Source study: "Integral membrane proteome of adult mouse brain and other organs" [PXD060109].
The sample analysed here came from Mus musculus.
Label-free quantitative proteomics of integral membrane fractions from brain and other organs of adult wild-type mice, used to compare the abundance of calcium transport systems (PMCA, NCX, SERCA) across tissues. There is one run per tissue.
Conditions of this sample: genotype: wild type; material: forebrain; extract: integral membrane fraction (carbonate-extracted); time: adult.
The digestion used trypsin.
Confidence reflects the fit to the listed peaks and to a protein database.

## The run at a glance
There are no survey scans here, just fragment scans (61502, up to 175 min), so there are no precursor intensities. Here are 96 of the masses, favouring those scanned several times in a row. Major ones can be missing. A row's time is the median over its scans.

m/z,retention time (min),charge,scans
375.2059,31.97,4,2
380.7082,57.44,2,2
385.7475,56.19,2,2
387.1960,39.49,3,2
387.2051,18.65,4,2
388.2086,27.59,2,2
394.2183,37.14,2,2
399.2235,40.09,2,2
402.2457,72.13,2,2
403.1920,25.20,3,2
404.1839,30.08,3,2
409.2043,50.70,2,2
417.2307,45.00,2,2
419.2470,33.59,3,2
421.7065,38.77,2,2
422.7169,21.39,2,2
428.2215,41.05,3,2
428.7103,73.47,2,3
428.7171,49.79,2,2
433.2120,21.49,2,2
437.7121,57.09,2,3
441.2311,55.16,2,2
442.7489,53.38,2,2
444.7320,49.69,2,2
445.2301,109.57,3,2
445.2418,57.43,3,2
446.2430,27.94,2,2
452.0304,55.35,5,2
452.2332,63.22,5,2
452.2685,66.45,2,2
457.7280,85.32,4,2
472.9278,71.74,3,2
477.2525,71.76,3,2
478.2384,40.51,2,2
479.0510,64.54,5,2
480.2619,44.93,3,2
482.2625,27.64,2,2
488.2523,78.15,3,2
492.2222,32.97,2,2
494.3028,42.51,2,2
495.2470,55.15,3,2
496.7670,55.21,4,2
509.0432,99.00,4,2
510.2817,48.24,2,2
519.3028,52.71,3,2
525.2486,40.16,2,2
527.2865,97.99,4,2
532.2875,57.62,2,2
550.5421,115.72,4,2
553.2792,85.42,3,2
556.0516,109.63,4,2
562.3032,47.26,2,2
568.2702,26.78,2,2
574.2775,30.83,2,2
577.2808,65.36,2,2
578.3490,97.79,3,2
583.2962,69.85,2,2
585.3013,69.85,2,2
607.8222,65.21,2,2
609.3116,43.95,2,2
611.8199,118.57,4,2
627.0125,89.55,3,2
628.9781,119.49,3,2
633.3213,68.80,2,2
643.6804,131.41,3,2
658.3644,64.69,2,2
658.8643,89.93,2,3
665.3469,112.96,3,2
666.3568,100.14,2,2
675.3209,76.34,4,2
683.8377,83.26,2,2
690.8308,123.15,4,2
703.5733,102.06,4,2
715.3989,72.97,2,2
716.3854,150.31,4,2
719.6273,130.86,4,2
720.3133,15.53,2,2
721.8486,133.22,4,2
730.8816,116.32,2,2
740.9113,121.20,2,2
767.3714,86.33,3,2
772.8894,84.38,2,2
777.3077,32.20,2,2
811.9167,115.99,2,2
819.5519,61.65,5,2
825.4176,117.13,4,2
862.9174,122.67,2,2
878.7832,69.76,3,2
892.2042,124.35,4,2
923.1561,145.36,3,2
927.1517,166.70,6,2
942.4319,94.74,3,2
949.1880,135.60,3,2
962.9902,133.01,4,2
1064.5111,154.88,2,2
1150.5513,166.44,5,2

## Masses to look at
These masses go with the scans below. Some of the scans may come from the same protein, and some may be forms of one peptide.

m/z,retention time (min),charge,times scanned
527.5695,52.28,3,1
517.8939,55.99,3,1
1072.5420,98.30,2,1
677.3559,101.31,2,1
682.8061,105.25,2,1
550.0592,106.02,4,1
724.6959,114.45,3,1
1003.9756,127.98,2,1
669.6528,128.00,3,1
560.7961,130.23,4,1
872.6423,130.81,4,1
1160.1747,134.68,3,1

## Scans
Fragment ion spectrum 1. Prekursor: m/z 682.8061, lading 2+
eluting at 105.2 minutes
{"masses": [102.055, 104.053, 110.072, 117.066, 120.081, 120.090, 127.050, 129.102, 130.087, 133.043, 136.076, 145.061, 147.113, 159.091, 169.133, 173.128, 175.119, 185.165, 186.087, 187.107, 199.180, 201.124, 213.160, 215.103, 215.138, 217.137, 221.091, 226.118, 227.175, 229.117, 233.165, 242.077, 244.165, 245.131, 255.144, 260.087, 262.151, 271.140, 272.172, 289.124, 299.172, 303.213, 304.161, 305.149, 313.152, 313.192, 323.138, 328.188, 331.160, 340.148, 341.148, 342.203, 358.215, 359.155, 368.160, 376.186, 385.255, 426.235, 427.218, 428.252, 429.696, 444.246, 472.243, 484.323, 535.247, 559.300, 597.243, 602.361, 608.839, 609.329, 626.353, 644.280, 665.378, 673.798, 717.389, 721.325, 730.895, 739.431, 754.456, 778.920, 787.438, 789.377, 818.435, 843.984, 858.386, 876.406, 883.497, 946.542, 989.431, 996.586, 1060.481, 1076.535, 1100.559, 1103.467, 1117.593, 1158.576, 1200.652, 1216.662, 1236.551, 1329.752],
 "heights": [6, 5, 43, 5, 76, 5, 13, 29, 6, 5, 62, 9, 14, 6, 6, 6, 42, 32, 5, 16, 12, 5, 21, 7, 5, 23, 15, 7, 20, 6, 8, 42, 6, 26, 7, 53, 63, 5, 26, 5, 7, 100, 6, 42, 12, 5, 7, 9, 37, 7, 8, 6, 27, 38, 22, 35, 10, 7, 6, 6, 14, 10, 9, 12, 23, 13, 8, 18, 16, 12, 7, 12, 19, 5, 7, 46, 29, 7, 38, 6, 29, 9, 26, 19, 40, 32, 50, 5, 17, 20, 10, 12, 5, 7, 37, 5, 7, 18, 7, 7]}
Best hit: (+27.99)-IYAMHWGTDSR
Match confidence: highly likely
From: Guanine nucleotide-binding protein G(I)/G(S)/G(T) subunit beta-1 (Gnb1, P62874) (or a close relative)
Ion assignments: 104.053 immonium M, 110.072 immonium H, 136.076 immonium Y, 159.091 immonium W, 175.119 y1, 262.151 y2, 305.149 b2, 376.186 b3, 429.696 y7 2+, 535.247 y5, 644.280 b5, 673.798 precursor-H2O 2+, 721.325 y6, 858.386 y7, 989.431 y8, 1103.467 b9

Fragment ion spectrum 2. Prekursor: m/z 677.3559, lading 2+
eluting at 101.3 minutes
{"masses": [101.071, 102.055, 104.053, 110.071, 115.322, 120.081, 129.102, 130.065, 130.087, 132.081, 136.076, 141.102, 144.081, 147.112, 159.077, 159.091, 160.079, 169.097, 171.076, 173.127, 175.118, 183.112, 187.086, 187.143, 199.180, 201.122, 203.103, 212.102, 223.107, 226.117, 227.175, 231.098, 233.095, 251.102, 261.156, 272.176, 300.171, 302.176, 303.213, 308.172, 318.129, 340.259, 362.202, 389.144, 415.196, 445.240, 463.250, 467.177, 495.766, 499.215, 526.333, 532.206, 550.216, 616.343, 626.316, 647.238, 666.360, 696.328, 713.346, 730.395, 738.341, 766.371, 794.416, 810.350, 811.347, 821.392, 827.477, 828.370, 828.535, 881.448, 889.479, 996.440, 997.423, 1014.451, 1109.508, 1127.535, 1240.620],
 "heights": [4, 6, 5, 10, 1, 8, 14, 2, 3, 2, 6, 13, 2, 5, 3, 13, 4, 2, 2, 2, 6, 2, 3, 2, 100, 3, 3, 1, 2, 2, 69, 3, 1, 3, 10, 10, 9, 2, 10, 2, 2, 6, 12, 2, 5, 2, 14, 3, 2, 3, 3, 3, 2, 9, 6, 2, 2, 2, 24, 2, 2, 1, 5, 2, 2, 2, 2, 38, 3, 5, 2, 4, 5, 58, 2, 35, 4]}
Best hit: LIIWDSYTTNK
Match confidence: almost certain
From: Guanine nucleotide-binding protein G(I)/G(S)/G(T) subunit beta-1 (Gnb1, P62874) (or a close relative)
Ion assignments: 129.102 y1-H2O, 130.087 y1-NH3, 136.076 immonium Y, 147.112 y1, 159.091 immonium W, 199.180 a2, 203.103 TT internal, 223.107 SY-CO internal, 227.175 b2, 251.102 SY internal, 261.156 y2, 272.176 IW-CO internal, 300.171 IW internal, 340.259 b3, 362.202 y3, 389.144 WDS internal, 415.196 IWD internal, 445.240 y4-H2O, 463.250 y4, 467.177 DSYT internal, 499.215 y8-NH3 2+, 526.333 b4, 626.316 y5, 713.346 y6, 811.347 y7-NH3, 828.370 y7, 996.440 y8-H2O, 997.423 y8-NH3, 1014.451 y8, 1127.535 y9, 1240.620 y10

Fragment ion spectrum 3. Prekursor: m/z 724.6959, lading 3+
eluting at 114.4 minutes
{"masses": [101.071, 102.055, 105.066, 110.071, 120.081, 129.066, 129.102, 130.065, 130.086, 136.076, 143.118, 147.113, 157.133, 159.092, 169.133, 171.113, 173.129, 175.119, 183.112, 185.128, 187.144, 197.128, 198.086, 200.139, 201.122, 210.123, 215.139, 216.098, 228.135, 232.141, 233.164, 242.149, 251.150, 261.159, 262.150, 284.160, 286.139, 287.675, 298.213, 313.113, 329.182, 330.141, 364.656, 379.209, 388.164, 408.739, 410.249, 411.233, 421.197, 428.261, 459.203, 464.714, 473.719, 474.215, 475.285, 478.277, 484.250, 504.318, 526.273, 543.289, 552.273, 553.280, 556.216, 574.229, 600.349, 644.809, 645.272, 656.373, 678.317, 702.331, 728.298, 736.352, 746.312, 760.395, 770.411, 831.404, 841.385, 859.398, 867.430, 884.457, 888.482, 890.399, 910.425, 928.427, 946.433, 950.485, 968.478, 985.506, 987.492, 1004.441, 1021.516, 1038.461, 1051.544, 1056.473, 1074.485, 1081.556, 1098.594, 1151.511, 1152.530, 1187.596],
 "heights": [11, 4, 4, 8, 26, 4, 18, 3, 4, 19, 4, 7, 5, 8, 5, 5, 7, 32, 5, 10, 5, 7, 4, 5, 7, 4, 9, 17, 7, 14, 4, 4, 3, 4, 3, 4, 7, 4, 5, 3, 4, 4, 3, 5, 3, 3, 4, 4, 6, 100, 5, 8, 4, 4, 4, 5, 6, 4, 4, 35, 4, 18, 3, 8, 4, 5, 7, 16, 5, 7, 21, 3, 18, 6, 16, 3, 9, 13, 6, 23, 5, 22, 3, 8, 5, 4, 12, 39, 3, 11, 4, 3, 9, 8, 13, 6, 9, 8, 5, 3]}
Best hit: (+27.99)-KAC(+57.02)ADATLSQITNNIDPVGR
Match confidence: about even
From: Guanine nucleotide-binding protein G(I)/G(S)/G(T) subunit beta-1 (Gnb1, P62874), if the peptide is right
Ion assignments: 101.071 immonium Q, 129.102 a1, 169.133 PV-CO internal, 173.129 LS-CO internal, 175.119 y1, 183.112 LS-H2O internal, 187.144 TL-CO internal, 197.128 PV internal, 198.086 SQ-H2O internal, 200.139 a2, 201.122 LS internal, 210.123 b2-H2O, 215.139 TL internal, 216.098 SQ internal, 228.135 b2, 232.141 y2, 242.149 QI internal, 329.182 LSQ internal, 330.141 TNN internal, 364.656 b7-H2O 2+, 388.164 b3, 410.249 y4-H2O, 411.233 y4-NH3, 421.197 b8-H2O 2+, 428.261 y4, 459.203 b4, 464.714 b9-H2O 2+, 473.719 b9 2+, 484.250 y9-H2O 2+, 543.289 y5, 556.216 b5-H2O, 574.229 b5, 644.809 b12 2+, 645.272 b6, 656.373 y6, 728.298 b7-H2O, 746.312 b7, 770.411 y7, 831.404 a8, 841.385 b8-H2O, 859.398 b8, 867.430 y8-NH3, 884.457 y8, 928.427 b9-H2O, 946.433 b9, 968.478 y9-NH3, 985.506 y9, 1056.473 b10-H2O, 1074.485 b10, 1081.556 y10-NH3, 1098.594 y10

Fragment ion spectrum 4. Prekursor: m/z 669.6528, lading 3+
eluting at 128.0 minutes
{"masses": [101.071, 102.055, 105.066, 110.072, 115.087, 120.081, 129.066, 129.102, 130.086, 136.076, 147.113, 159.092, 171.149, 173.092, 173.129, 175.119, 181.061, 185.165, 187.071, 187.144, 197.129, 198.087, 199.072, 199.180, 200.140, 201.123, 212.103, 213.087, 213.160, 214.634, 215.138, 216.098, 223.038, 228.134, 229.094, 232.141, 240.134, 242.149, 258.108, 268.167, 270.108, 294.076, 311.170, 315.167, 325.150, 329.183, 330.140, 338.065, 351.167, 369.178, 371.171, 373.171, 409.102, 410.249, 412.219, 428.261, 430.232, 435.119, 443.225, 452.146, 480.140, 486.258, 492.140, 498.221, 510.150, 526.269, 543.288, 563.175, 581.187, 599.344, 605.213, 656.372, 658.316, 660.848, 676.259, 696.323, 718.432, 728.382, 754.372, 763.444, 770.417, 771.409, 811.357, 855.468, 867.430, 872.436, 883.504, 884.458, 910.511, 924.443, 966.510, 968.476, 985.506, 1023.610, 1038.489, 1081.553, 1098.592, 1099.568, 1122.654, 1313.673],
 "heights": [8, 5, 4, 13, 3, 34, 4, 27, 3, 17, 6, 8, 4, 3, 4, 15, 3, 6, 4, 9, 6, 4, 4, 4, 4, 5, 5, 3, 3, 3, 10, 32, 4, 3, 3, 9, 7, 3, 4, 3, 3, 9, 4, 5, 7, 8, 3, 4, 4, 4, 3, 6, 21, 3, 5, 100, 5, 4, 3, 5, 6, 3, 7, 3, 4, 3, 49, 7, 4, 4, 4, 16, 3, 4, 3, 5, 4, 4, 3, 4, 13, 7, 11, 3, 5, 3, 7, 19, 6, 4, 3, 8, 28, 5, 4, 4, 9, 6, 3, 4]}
Best hit: AC(+47.98)ADATLSQITNNIDPVGR
Match confidence: highly likely
From: Guanine nucleotide-binding protein G(I)/G(S)/G(T) subunit beta-1 (Gnb1, P62874)
Ion assignments: 101.071 immonium Q, 173.092 AT internal, 173.129 LS-CO internal, 175.119 y1, 187.071 AD internal, 187.144 TL-CO internal, 197.129 PV internal, 198.087 SQ-H2O internal, 200.140 NI-CO internal, 201.123 LS internal, 213.087 DP internal, 214.634 y4 2+, 215.138 TL internal, 216.098 SQ internal, 223.038 b2, 228.134 NI internal, 229.094 NN internal, 232.141 y2, 242.149 QI internal, 258.108 ADA internal, 294.076 b3, 311.170 LSQ-H2O internal, 329.183 LSQ internal, 330.140 TNN internal, 338.065 C(+47.98)AD internal, 369.178 DPVG internal, 409.102 b4, 410.249 y4-H2O, 428.261 y4, 430.232 TLSQ internal, 443.225 ITNN internal, 452.146 a5, 480.140 b5, 543.288 y5, 563.175 b6-H2O, 581.187 b6, 656.372 y6, 676.259 b7-H2O, 770.417 y7, 867.430 y8-NH3, 884.458 y8, 985.506 y9, 1098.592 y10, 1313.673 y12

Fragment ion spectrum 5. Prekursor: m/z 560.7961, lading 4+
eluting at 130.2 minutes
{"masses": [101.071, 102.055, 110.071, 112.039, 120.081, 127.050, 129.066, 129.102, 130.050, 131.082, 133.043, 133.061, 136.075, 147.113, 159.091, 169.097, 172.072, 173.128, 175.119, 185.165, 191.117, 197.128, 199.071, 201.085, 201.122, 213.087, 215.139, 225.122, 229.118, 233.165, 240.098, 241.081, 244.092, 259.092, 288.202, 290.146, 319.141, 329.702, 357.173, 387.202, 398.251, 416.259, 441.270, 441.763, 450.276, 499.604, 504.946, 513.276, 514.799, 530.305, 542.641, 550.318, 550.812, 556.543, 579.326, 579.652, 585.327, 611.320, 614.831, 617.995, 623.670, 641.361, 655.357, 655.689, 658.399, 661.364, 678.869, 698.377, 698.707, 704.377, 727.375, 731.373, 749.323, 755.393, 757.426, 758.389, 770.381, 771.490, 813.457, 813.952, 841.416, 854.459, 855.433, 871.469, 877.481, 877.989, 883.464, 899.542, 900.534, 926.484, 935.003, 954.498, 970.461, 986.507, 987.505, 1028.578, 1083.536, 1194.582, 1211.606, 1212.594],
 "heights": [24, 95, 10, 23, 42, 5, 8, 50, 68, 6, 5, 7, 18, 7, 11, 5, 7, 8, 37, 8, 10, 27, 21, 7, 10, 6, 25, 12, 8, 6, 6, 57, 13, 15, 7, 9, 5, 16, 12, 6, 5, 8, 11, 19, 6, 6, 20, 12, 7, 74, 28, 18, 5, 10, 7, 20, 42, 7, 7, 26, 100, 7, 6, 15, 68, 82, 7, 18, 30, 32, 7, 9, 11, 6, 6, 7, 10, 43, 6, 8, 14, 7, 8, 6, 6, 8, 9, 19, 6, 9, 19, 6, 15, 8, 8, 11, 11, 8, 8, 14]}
Best hit: (+42.01)-SELDQLRQEAEQLKNQIR
Match confidence: almost certain
From: Guanine nucleotide-binding protein G(I)/G(S)/G(T) subunit beta-1 (Gnb1, P62874)
Ion assignments: 101.071 immonium Q, 102.055 a1, 130.050 b1, 175.119 y1, 201.085 EA internal, 201.122 LD-CO internal, 229.118 LD internal, 241.081 b2-H2O, 244.092 DQ internal, 259.092 b2, 288.202 y2, 329.702 y5 2+, 398.251 y3-H2O, 416.259 y3, 441.763 y7-NH3 2+, 450.276 y7 2+, 504.946 y12 3+, 513.276 y4-NH3, 514.799 y8 2+, 530.305 y4, 542.641 y13 3+, 550.318 y9 2+, 556.543 precursor-NH3 4+, 585.327 y14 3+, 614.831 y10 2+, 623.670 y15 3+, 658.399 y5, 661.364 y16 3+, 678.869 y11 2+, 704.377 y17 3+, 771.490 y6, 813.457 y13 2+, 813.952 y13 2+ iso1, 877.481 y14 2+, 877.989 y14 2+ iso1, 899.542 y7, 926.484 y15-NH3 2+, 935.003 y15 2+, 1028.578 y8, 1194.582 b10-H2O, 1212.594 b10

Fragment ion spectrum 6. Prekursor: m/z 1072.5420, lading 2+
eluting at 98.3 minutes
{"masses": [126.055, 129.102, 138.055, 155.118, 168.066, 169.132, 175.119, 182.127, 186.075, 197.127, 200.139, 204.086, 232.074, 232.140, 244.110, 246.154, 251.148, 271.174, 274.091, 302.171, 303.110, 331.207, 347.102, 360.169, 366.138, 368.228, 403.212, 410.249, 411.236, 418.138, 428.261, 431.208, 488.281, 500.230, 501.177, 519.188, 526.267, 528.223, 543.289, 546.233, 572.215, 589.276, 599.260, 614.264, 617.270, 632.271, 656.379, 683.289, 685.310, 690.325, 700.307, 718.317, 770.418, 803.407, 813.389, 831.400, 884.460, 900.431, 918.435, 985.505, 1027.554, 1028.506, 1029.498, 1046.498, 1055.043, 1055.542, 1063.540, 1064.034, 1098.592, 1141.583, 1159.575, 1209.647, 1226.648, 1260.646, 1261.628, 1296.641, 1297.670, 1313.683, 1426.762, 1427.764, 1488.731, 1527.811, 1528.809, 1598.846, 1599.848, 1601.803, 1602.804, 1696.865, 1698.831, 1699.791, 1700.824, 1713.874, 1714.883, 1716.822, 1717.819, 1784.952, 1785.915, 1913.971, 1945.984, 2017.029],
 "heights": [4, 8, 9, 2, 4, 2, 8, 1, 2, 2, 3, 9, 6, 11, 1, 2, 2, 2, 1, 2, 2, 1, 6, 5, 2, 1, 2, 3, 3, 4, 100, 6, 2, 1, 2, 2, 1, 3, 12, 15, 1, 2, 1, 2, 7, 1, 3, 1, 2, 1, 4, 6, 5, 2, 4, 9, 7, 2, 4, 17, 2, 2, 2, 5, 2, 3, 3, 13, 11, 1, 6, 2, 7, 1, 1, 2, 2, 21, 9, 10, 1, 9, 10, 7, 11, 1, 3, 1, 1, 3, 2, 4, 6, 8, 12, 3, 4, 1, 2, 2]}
Against scan 4, this peptide measures about 137.13 Da heavier. Recurring here: that scan's y4, y5, y6, y7, y8, y9, y10 and y12. Moved by the same mass: scan 4's b2 to 360.169 (b3 here), b3 to 431.208 (b4 here), b4 to 546.233 (b5 here), b5 to 617.270 (b6 here), b6 to 718.317 (b7 here).
Best hit: KAC(+57.02)ADATLSQITNNIDPVGR
Match confidence: almost certain
From: Guanine nucleotide-binding protein G(I)/G(S)/G(T) subunit beta-1 (Gnb1, P62874)
Ion assignments: 169.132 PV-CO internal, 175.119 y1, 182.127 b2-H2O, 197.127 PV internal, 200.139 b2, 232.074 AC(+57.02) internal, 232.140 y2, 302.171 TLS internal, 303.110 AC(+57.02)A internal, 331.207 y3, 347.102 C(+57.02)AD internal, 360.169 b3, 403.212 a4, 410.249 y4-H2O, 411.236 y4-NH3, 418.138 AC(+57.02)AD internal, 428.261 y4, 431.208 b4, 526.267 y5-NH3, 528.223 b5-H2O, 543.289 y5, 546.233 b5, 589.276 a6, 599.260 b6-H2O, 617.270 b6, 656.379 y6, 690.325 a7, 700.307 b7-H2O, 718.317 b7, 770.418 y7, 803.407 a8, 813.389 b8-H2O, 831.400 b8, 884.460 y8, 900.431 b9-H2O, 918.435 b9, 985.505 y9, 1046.498 b10, 1063.540 precursor-H2O 2+, 1064.034 precursor-NH3 2+, 1098.592 y10, 1159.575 b11, 1226.648 y11, 1296.641 y12-NH3, 1313.683 y12, 1426.762 y13, 1427.764 y13 iso1, 1527.811 y14, 1528.809 y14 iso1, 1598.846 y15, 1599.848 y15 iso1, 1601.803 b15, 1696.865 y16-NH3, 1699.791 b16-NH3, 1713.874 y16, 1714.883 y16 iso1, 1716.822 b16, 1717.819 b16 iso1

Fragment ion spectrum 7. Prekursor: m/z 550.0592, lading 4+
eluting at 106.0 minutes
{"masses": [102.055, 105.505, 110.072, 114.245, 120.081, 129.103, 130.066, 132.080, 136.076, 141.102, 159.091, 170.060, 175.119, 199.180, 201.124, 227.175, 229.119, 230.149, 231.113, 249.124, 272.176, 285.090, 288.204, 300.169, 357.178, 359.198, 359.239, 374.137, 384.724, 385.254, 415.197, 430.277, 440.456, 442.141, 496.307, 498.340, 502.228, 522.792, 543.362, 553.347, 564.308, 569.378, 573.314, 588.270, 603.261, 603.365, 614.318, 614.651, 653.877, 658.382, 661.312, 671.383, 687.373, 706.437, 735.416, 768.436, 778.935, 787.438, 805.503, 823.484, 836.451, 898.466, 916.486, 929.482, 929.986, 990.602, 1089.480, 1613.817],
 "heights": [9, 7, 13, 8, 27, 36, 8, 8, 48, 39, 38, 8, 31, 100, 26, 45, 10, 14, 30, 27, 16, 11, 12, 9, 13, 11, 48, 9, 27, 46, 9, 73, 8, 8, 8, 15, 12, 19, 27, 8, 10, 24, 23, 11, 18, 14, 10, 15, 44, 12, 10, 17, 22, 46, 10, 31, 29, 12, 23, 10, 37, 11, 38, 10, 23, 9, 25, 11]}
Best hit: LIIWDSYTTNK(+57.02)VHAIPLR
Match confidence: more likely than not
From: Guanine nucleotide-binding protein G(I)/G(S)/G(T) subunit beta-1 (Gnb1, P62874) (or a close relative), if the peptide is right
Ion assignments: 110.072 immonium H, 136.076 immonium Y, 159.091 immonium W, 175.119 y1, 199.180 a2, 227.175 b2, 272.176 IW-CO internal, 288.204 y2, 300.169 IW internal, 385.254 y3, 415.197 IWD internal, 498.340 y4, 502.228 IWDS internal, 569.378 y5, 603.365 y10 2+, 653.877 y11 2+, 706.437 y6, 735.416 y12 2+, 778.935 y13 2+, 805.503 y7, 836.451 y14 2+, 898.466 b15-NH3 2+, 929.482 y15 2+

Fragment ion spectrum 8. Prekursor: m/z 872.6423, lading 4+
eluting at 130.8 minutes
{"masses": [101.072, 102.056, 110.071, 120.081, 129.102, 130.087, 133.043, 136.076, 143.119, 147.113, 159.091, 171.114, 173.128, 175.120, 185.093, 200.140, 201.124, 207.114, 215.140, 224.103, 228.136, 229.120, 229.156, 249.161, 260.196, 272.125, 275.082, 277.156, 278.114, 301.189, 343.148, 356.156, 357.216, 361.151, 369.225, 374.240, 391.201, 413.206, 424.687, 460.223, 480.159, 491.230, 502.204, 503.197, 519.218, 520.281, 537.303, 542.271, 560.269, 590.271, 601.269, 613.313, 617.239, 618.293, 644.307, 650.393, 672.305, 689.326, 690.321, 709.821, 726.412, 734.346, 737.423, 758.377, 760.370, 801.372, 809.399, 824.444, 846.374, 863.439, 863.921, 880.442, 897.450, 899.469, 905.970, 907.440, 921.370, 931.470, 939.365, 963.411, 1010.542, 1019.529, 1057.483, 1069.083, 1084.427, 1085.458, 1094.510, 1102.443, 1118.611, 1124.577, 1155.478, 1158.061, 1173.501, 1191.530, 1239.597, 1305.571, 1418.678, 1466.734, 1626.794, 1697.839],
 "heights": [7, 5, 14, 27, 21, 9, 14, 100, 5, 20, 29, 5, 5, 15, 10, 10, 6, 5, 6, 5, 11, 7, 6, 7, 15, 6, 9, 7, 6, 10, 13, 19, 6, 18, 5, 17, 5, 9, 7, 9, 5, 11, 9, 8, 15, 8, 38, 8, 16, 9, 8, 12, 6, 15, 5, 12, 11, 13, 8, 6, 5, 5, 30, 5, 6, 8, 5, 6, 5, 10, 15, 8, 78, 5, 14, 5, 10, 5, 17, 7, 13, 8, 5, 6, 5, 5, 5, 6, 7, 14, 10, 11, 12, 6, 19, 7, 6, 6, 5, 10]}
Best hit: SSWVM(+15.99)TC(+57.02)AYAPSGNYVAC(+57.02)GGLDNIC(+57.02)SIYNLK
Match confidence: almost certain
From: Guanine nucleotide-binding protein G(I)/G(S)/G(T) subunit beta-1 (Gnb1, P62874) (or a close relative)
Ion assignments: 129.102 y1-H2O, 130.087 y1-NH3, 133.043 immonium C(cam), 136.076 immonium Y, 143.119 VA-CO internal, 147.113 y1, 159.091 immonium W, 171.114 VA internal, 173.128 SI-CO internal, 185.093 PS internal, 200.140 NI-CO internal, 201.124 SI internal, 228.136 NI internal, 229.120 LD internal, 249.161 IY-CO internal, 260.196 y2, 275.082 C(+57.02)GG internal, 277.156 IY internal, 278.114 NY internal, 356.156 PSGN internal, 357.216 y3-NH3, 361.151 b3, 374.240 y3, 460.223 b4, 480.159 M(+15.99)TC(+57.02)A internal, 519.218 PSGNY internal, 520.281 y4-NH3, 537.303 y4, 618.293 PSGNYV internal, 644.307 b6-CH4SO, 650.393 y5, 737.423 y6, 897.450 y7, 921.370 b8-H2O, 939.365 b8, 1010.542 y8, 1057.483 y19-NH3 2+, 1084.427 b9-H2O, 1102.443 b9, 1124.577 y9, 1155.478 b10-H2O, 1158.061 y21 2+, 1239.597 y10, 1466.734 y13, 1626.794 y14

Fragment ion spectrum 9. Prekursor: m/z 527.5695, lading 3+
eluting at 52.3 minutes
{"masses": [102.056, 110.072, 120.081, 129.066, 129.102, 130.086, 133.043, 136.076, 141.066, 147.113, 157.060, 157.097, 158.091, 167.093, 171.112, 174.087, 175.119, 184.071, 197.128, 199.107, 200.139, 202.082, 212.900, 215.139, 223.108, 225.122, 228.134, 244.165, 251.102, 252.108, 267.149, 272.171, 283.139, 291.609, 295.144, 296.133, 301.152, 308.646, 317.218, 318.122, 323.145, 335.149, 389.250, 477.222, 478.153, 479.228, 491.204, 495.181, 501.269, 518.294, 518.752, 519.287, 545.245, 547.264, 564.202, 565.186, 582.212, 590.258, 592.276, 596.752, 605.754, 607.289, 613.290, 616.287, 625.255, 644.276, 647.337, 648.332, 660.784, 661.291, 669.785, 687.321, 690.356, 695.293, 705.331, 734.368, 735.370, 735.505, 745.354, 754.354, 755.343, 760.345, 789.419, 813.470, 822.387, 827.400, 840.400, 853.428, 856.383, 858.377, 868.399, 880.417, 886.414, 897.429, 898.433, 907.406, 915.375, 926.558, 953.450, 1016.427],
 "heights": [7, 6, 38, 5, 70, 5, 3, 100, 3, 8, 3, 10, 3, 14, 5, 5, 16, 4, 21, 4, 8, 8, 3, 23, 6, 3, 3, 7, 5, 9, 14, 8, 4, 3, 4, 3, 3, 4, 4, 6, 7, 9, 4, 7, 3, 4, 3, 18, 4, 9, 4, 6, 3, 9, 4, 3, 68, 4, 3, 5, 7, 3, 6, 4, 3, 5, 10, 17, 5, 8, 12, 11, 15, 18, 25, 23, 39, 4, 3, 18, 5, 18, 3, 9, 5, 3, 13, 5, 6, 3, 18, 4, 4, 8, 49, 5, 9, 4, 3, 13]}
Best hit: ELAGH(+57.02)TGYLSC(+57.02)C(+57.02)R
Match confidence: more likely than not
From: Guanine nucleotide-binding protein G(I)/G(S)/G(T) subunit beta-1 (Gnb1, P62874), if the peptide is right
Ion assignments: 102.056 a1, 110.072 immonium H, 133.043 immonium C(cam), 136.076 immonium Y, 158.091 y1-NH3, 175.119 y1, 215.139 a2, 225.122 b2-H2O, 283.139 b5 2+, 291.609 y4 2+, 318.122 y2-NH3, 323.145 AGH(+57.02) internal, 335.149 y2, 478.153 y3-NH3, 495.181 y3, 547.264 b5-H2O, 564.202 y4-H2O, 565.186 y4-NH3, 582.212 y4, 596.752 y9-H2O 2+, 605.754 y9 2+, 625.255 y10-H2O 2+, 660.784 y11-H2O 2+, 661.291 y11-H2O 2+ iso1, 669.785 y11 2+, 695.293 y5, 705.331 b7-H2O, 868.399 b8-H2O, 915.375 y7, 1016.427 y8

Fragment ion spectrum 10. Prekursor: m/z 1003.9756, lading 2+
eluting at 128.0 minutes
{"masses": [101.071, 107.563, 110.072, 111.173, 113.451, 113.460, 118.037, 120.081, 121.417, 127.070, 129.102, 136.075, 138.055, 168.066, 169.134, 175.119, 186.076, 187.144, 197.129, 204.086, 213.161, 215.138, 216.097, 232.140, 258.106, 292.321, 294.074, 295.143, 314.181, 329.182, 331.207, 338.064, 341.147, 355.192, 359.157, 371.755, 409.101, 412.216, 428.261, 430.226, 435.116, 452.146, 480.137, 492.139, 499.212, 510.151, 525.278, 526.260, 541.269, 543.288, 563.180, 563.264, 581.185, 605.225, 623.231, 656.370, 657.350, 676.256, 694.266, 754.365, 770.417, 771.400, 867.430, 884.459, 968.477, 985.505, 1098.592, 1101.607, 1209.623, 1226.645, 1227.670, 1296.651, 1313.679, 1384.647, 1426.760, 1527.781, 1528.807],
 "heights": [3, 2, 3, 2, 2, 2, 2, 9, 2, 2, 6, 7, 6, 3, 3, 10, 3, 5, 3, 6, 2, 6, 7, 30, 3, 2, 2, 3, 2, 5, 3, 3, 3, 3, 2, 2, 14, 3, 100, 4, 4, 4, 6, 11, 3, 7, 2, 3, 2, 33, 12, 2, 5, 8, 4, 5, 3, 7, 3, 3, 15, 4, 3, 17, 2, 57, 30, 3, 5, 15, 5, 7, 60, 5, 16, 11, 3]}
The same neutral mass as scan 4, in a different charge state and at about the same time. Shared peaks include that scan's y4, y5, y6, y7, y8, y9, y10 and y12.
Best hit: AC(+47.98)ADATLSQITNNIDPVGR
Match confidence: highly likely
From: Guanine nucleotide-binding protein G(I)/G(S)/G(T) subunit beta-1 (Gnb1, P62874)
Ion assignments: 101.071 immonium Q, 169.134 PV-CO internal, 175.119 y1, 187.144 TL-CO internal, 197.129 PV internal, 215.138 TL internal, 216.097 SQ internal, 232.140 y2, 258.106 ADA internal, 294.074 b3, 314.181 y3-NH3, 329.182 LSQ internal, 331.207 y3, 338.064 C(+47.98)AD internal, 359.157 ADAT internal, 409.101 b4, 428.261 y4, 430.226 TLSQ internal, 452.146 a5, 480.137 b5, 525.278 y5-H2O, 526.260 y5-NH3, 543.288 y5, 563.180 b6-H2O, 581.185 b6, 656.370 y6, 657.350 y12 2+, 676.256 b7-H2O, 694.266 b7, 770.417 y7, 867.430 y8-NH3, 884.459 y8, 985.505 y9, 1098.592 y10, 1209.623 y11-NH3, 1226.645 y11, 1296.651 y12-NH3, 1313.679 y12, 1426.760 y13

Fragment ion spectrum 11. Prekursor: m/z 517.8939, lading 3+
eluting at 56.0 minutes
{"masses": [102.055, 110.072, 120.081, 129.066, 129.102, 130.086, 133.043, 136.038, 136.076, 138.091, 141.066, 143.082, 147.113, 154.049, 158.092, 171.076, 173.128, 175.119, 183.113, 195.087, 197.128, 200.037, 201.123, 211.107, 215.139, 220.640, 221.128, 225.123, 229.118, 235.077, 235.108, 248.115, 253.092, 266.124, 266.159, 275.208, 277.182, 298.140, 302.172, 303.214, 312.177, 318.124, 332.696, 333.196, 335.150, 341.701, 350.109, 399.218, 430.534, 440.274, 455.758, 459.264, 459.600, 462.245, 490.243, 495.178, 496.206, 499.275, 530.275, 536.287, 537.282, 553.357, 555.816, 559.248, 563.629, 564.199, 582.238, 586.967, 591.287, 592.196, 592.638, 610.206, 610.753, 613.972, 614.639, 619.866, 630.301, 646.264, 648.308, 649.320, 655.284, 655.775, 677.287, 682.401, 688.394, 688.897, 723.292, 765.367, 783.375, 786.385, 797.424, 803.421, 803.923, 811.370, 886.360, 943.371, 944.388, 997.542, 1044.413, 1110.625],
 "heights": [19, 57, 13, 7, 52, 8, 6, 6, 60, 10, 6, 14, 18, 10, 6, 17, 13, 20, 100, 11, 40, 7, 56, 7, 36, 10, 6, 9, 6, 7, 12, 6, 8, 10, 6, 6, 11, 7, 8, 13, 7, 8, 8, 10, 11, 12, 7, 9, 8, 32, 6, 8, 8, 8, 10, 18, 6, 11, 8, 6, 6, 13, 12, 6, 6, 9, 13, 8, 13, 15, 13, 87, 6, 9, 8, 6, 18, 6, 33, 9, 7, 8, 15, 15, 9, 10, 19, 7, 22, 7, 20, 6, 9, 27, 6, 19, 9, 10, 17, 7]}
Best hit: ELAGHTGYLS(+27.99)C(+57.02)C(+57.02)R
Match confidence: highly likely
From: Guanine nucleotide-binding protein G(I)/G(S)/G(T) subunit beta-1 (Gnb1, P62874)
Ion assignments: 102.055 a1, 110.072 immonium H, 133.043 immonium C(cam), 136.076 immonium Y, 158.092 y1-NH3, 175.119 y1, 215.139 a2, 225.123 b2-H2O, 266.124 AGH internal, 318.124 y2-NH3, 335.150 y2, 490.243 b5-H2O, 495.178 y3, 582.238 y9-H2O 2+, 591.287 b6-H2O, 592.196 y4-H2O, 610.206 y4, 610.753 y10-H2O 2+, 646.264 y11-H2O 2+, 648.308 b7-H2O, 655.284 y11 2+, 723.292 y5, 811.370 b8-H2O, 886.360 y6, 943.371 y7, 1044.413 y8

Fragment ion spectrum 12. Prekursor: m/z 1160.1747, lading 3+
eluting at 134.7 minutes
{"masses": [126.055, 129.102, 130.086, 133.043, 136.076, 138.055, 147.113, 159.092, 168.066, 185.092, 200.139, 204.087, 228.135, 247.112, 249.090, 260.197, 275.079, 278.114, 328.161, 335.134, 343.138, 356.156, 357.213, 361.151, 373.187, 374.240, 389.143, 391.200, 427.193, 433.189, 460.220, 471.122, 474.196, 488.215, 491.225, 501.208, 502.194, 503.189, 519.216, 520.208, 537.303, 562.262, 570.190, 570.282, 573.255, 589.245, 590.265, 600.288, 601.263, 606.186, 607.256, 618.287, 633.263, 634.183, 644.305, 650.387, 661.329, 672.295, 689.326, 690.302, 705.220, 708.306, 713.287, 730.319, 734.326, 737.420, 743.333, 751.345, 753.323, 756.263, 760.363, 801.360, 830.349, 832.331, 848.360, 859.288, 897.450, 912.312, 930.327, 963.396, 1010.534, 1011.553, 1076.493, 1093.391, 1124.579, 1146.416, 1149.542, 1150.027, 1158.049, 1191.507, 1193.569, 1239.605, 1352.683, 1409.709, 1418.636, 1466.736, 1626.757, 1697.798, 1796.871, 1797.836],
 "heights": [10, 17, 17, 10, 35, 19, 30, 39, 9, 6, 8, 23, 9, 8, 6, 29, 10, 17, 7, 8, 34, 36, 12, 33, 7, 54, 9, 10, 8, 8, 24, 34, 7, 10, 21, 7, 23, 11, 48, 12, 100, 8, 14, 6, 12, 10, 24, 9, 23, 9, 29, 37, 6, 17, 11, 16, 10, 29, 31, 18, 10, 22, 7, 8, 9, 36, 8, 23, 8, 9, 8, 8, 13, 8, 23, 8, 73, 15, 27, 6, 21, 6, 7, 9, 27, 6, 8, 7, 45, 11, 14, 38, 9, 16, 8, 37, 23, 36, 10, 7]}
Compared with scan 8, the neutral mass is about 9.04 Da lighter. Shared peaks include scan 8's y5, y6, y7, y8, y9, y10, y13 and y21 2+. Moved by the same mass: scan 8's b8 to 930.327, b9 to 1093.391.
Best hit: SSWVM(+15.99)TC(+47.98)AYAPSGNYVAC(+57.02)GGLDNIC(+57.02)SIYNLK
Match confidence: highly likely
From: Guanine nucleotide-binding protein G(I)/G(S)/G(T) subunit beta-1 (Gnb1, P62874) (or a close relative)
Ion assignments: 129.102 y1-H2O, 130.086 y1-NH3, 133.043 immonium C(cam), 136.076 immonium Y, 147.113 y1, 159.092 immonium W, 185.092 PS internal, 200.139 NI-CO internal, 228.135 NI internal, 247.112 VM(+15.99) internal, 249.090 M(+15.99)T internal, 260.197 y2, 275.079 C(+57.02)GG internal, 278.114 NY internal, 335.134 GNY internal, 343.138 b3-H2O, 356.156 PSGN internal, 357.213 y3-NH3, 361.151 b3, 373.187 SWV internal, 374.240 y3, 391.200 IYN internal, 433.189 WVM(+15.99) internal, 460.220 b4, 471.122 M(+15.99)TC(+47.98)A internal, 503.189 DNIC(+57.02) internal, 537.303 y4, 589.245 b5-H2O, 607.256 b5, 618.287 PSGNYV internal, 644.305 b6-CH4SO, 650.387 y5, 708.306 b6, 737.420 y6, 859.288 b7, 897.450 y7, 930.327 b8, 1010.534 y8, 1093.391 b9, 1124.579 y9, 1146.416 b10-H2O, 1158.049 y21 2+, 1193.569 y22 2+, 1239.605 y10, 1352.683 y11, 1409.709 y12, 1466.736 y13, 1626.757 y14, 1697.798 y15, 1796.871 y16

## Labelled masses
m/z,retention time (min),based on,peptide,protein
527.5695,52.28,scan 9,ELAGH(+57.02)TGYLSC(+57.02)C(+57.02)R (uncertain),"Gnb1, if the peptide is right"
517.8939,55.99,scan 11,ELAGHTGYLS(+27.99)C(+57.02)C(+57.02)R,Gnb1
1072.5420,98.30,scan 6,KAC(+57.02)ADATLSQITNNIDPVGR,Gnb1
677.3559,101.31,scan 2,LIIWDSYTTNK,Gnb1 (or a close relative)
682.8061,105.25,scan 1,(+27.99)-IYAMHWGTDSR,Gnb1 (or a close relative)
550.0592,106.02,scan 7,LIIWDSYTTNK(+57.02)VHAIPLR (uncertain),"Gnb1 (or a close relative), if the peptide is right"
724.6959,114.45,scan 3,(+27.99)-KAC(+57.02)ADATLSQITNNIDPVGR (uncertain),"Gnb1, if the peptide is right"
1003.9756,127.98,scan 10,AC(+47.98)ADATLSQITNNIDPVGR,Gnb1
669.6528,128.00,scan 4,AC(+47.98)ADATLSQITNNIDPVGR,Gnb1
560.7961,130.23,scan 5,(+42.01)-SELDQLRQEAEQLKNQIR,Gnb1
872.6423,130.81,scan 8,SSWVM(+15.99)TC(+57.02)AYAPSGNYVAC(+57.02)GGLDNIC(+57.02)SIYNLK,Gnb1 (or a close relative)
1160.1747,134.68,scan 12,SSWVM(+15.99)TC(+47.98)AYAPSGNYVAC(+57.02)GGLDNIC(+57.02)SIYNLK,Gnb1 (or a close relative)

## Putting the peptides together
- Scans 1, 2, 4, 5, 6, 8, 10, 11 and 12: 7 peptides of Guanine nucleotide-binding protein G(I)/G(S)/G(T) subunit beta-1 (Gnb1, P62874). These scans cover residues 2-19, 23-42, 58-68, 79-89, 97-127 and 138-150 of its 340 residues. 3 of the peptides could also come from a close relative. Scans 3, 7 and 9 may belong here too.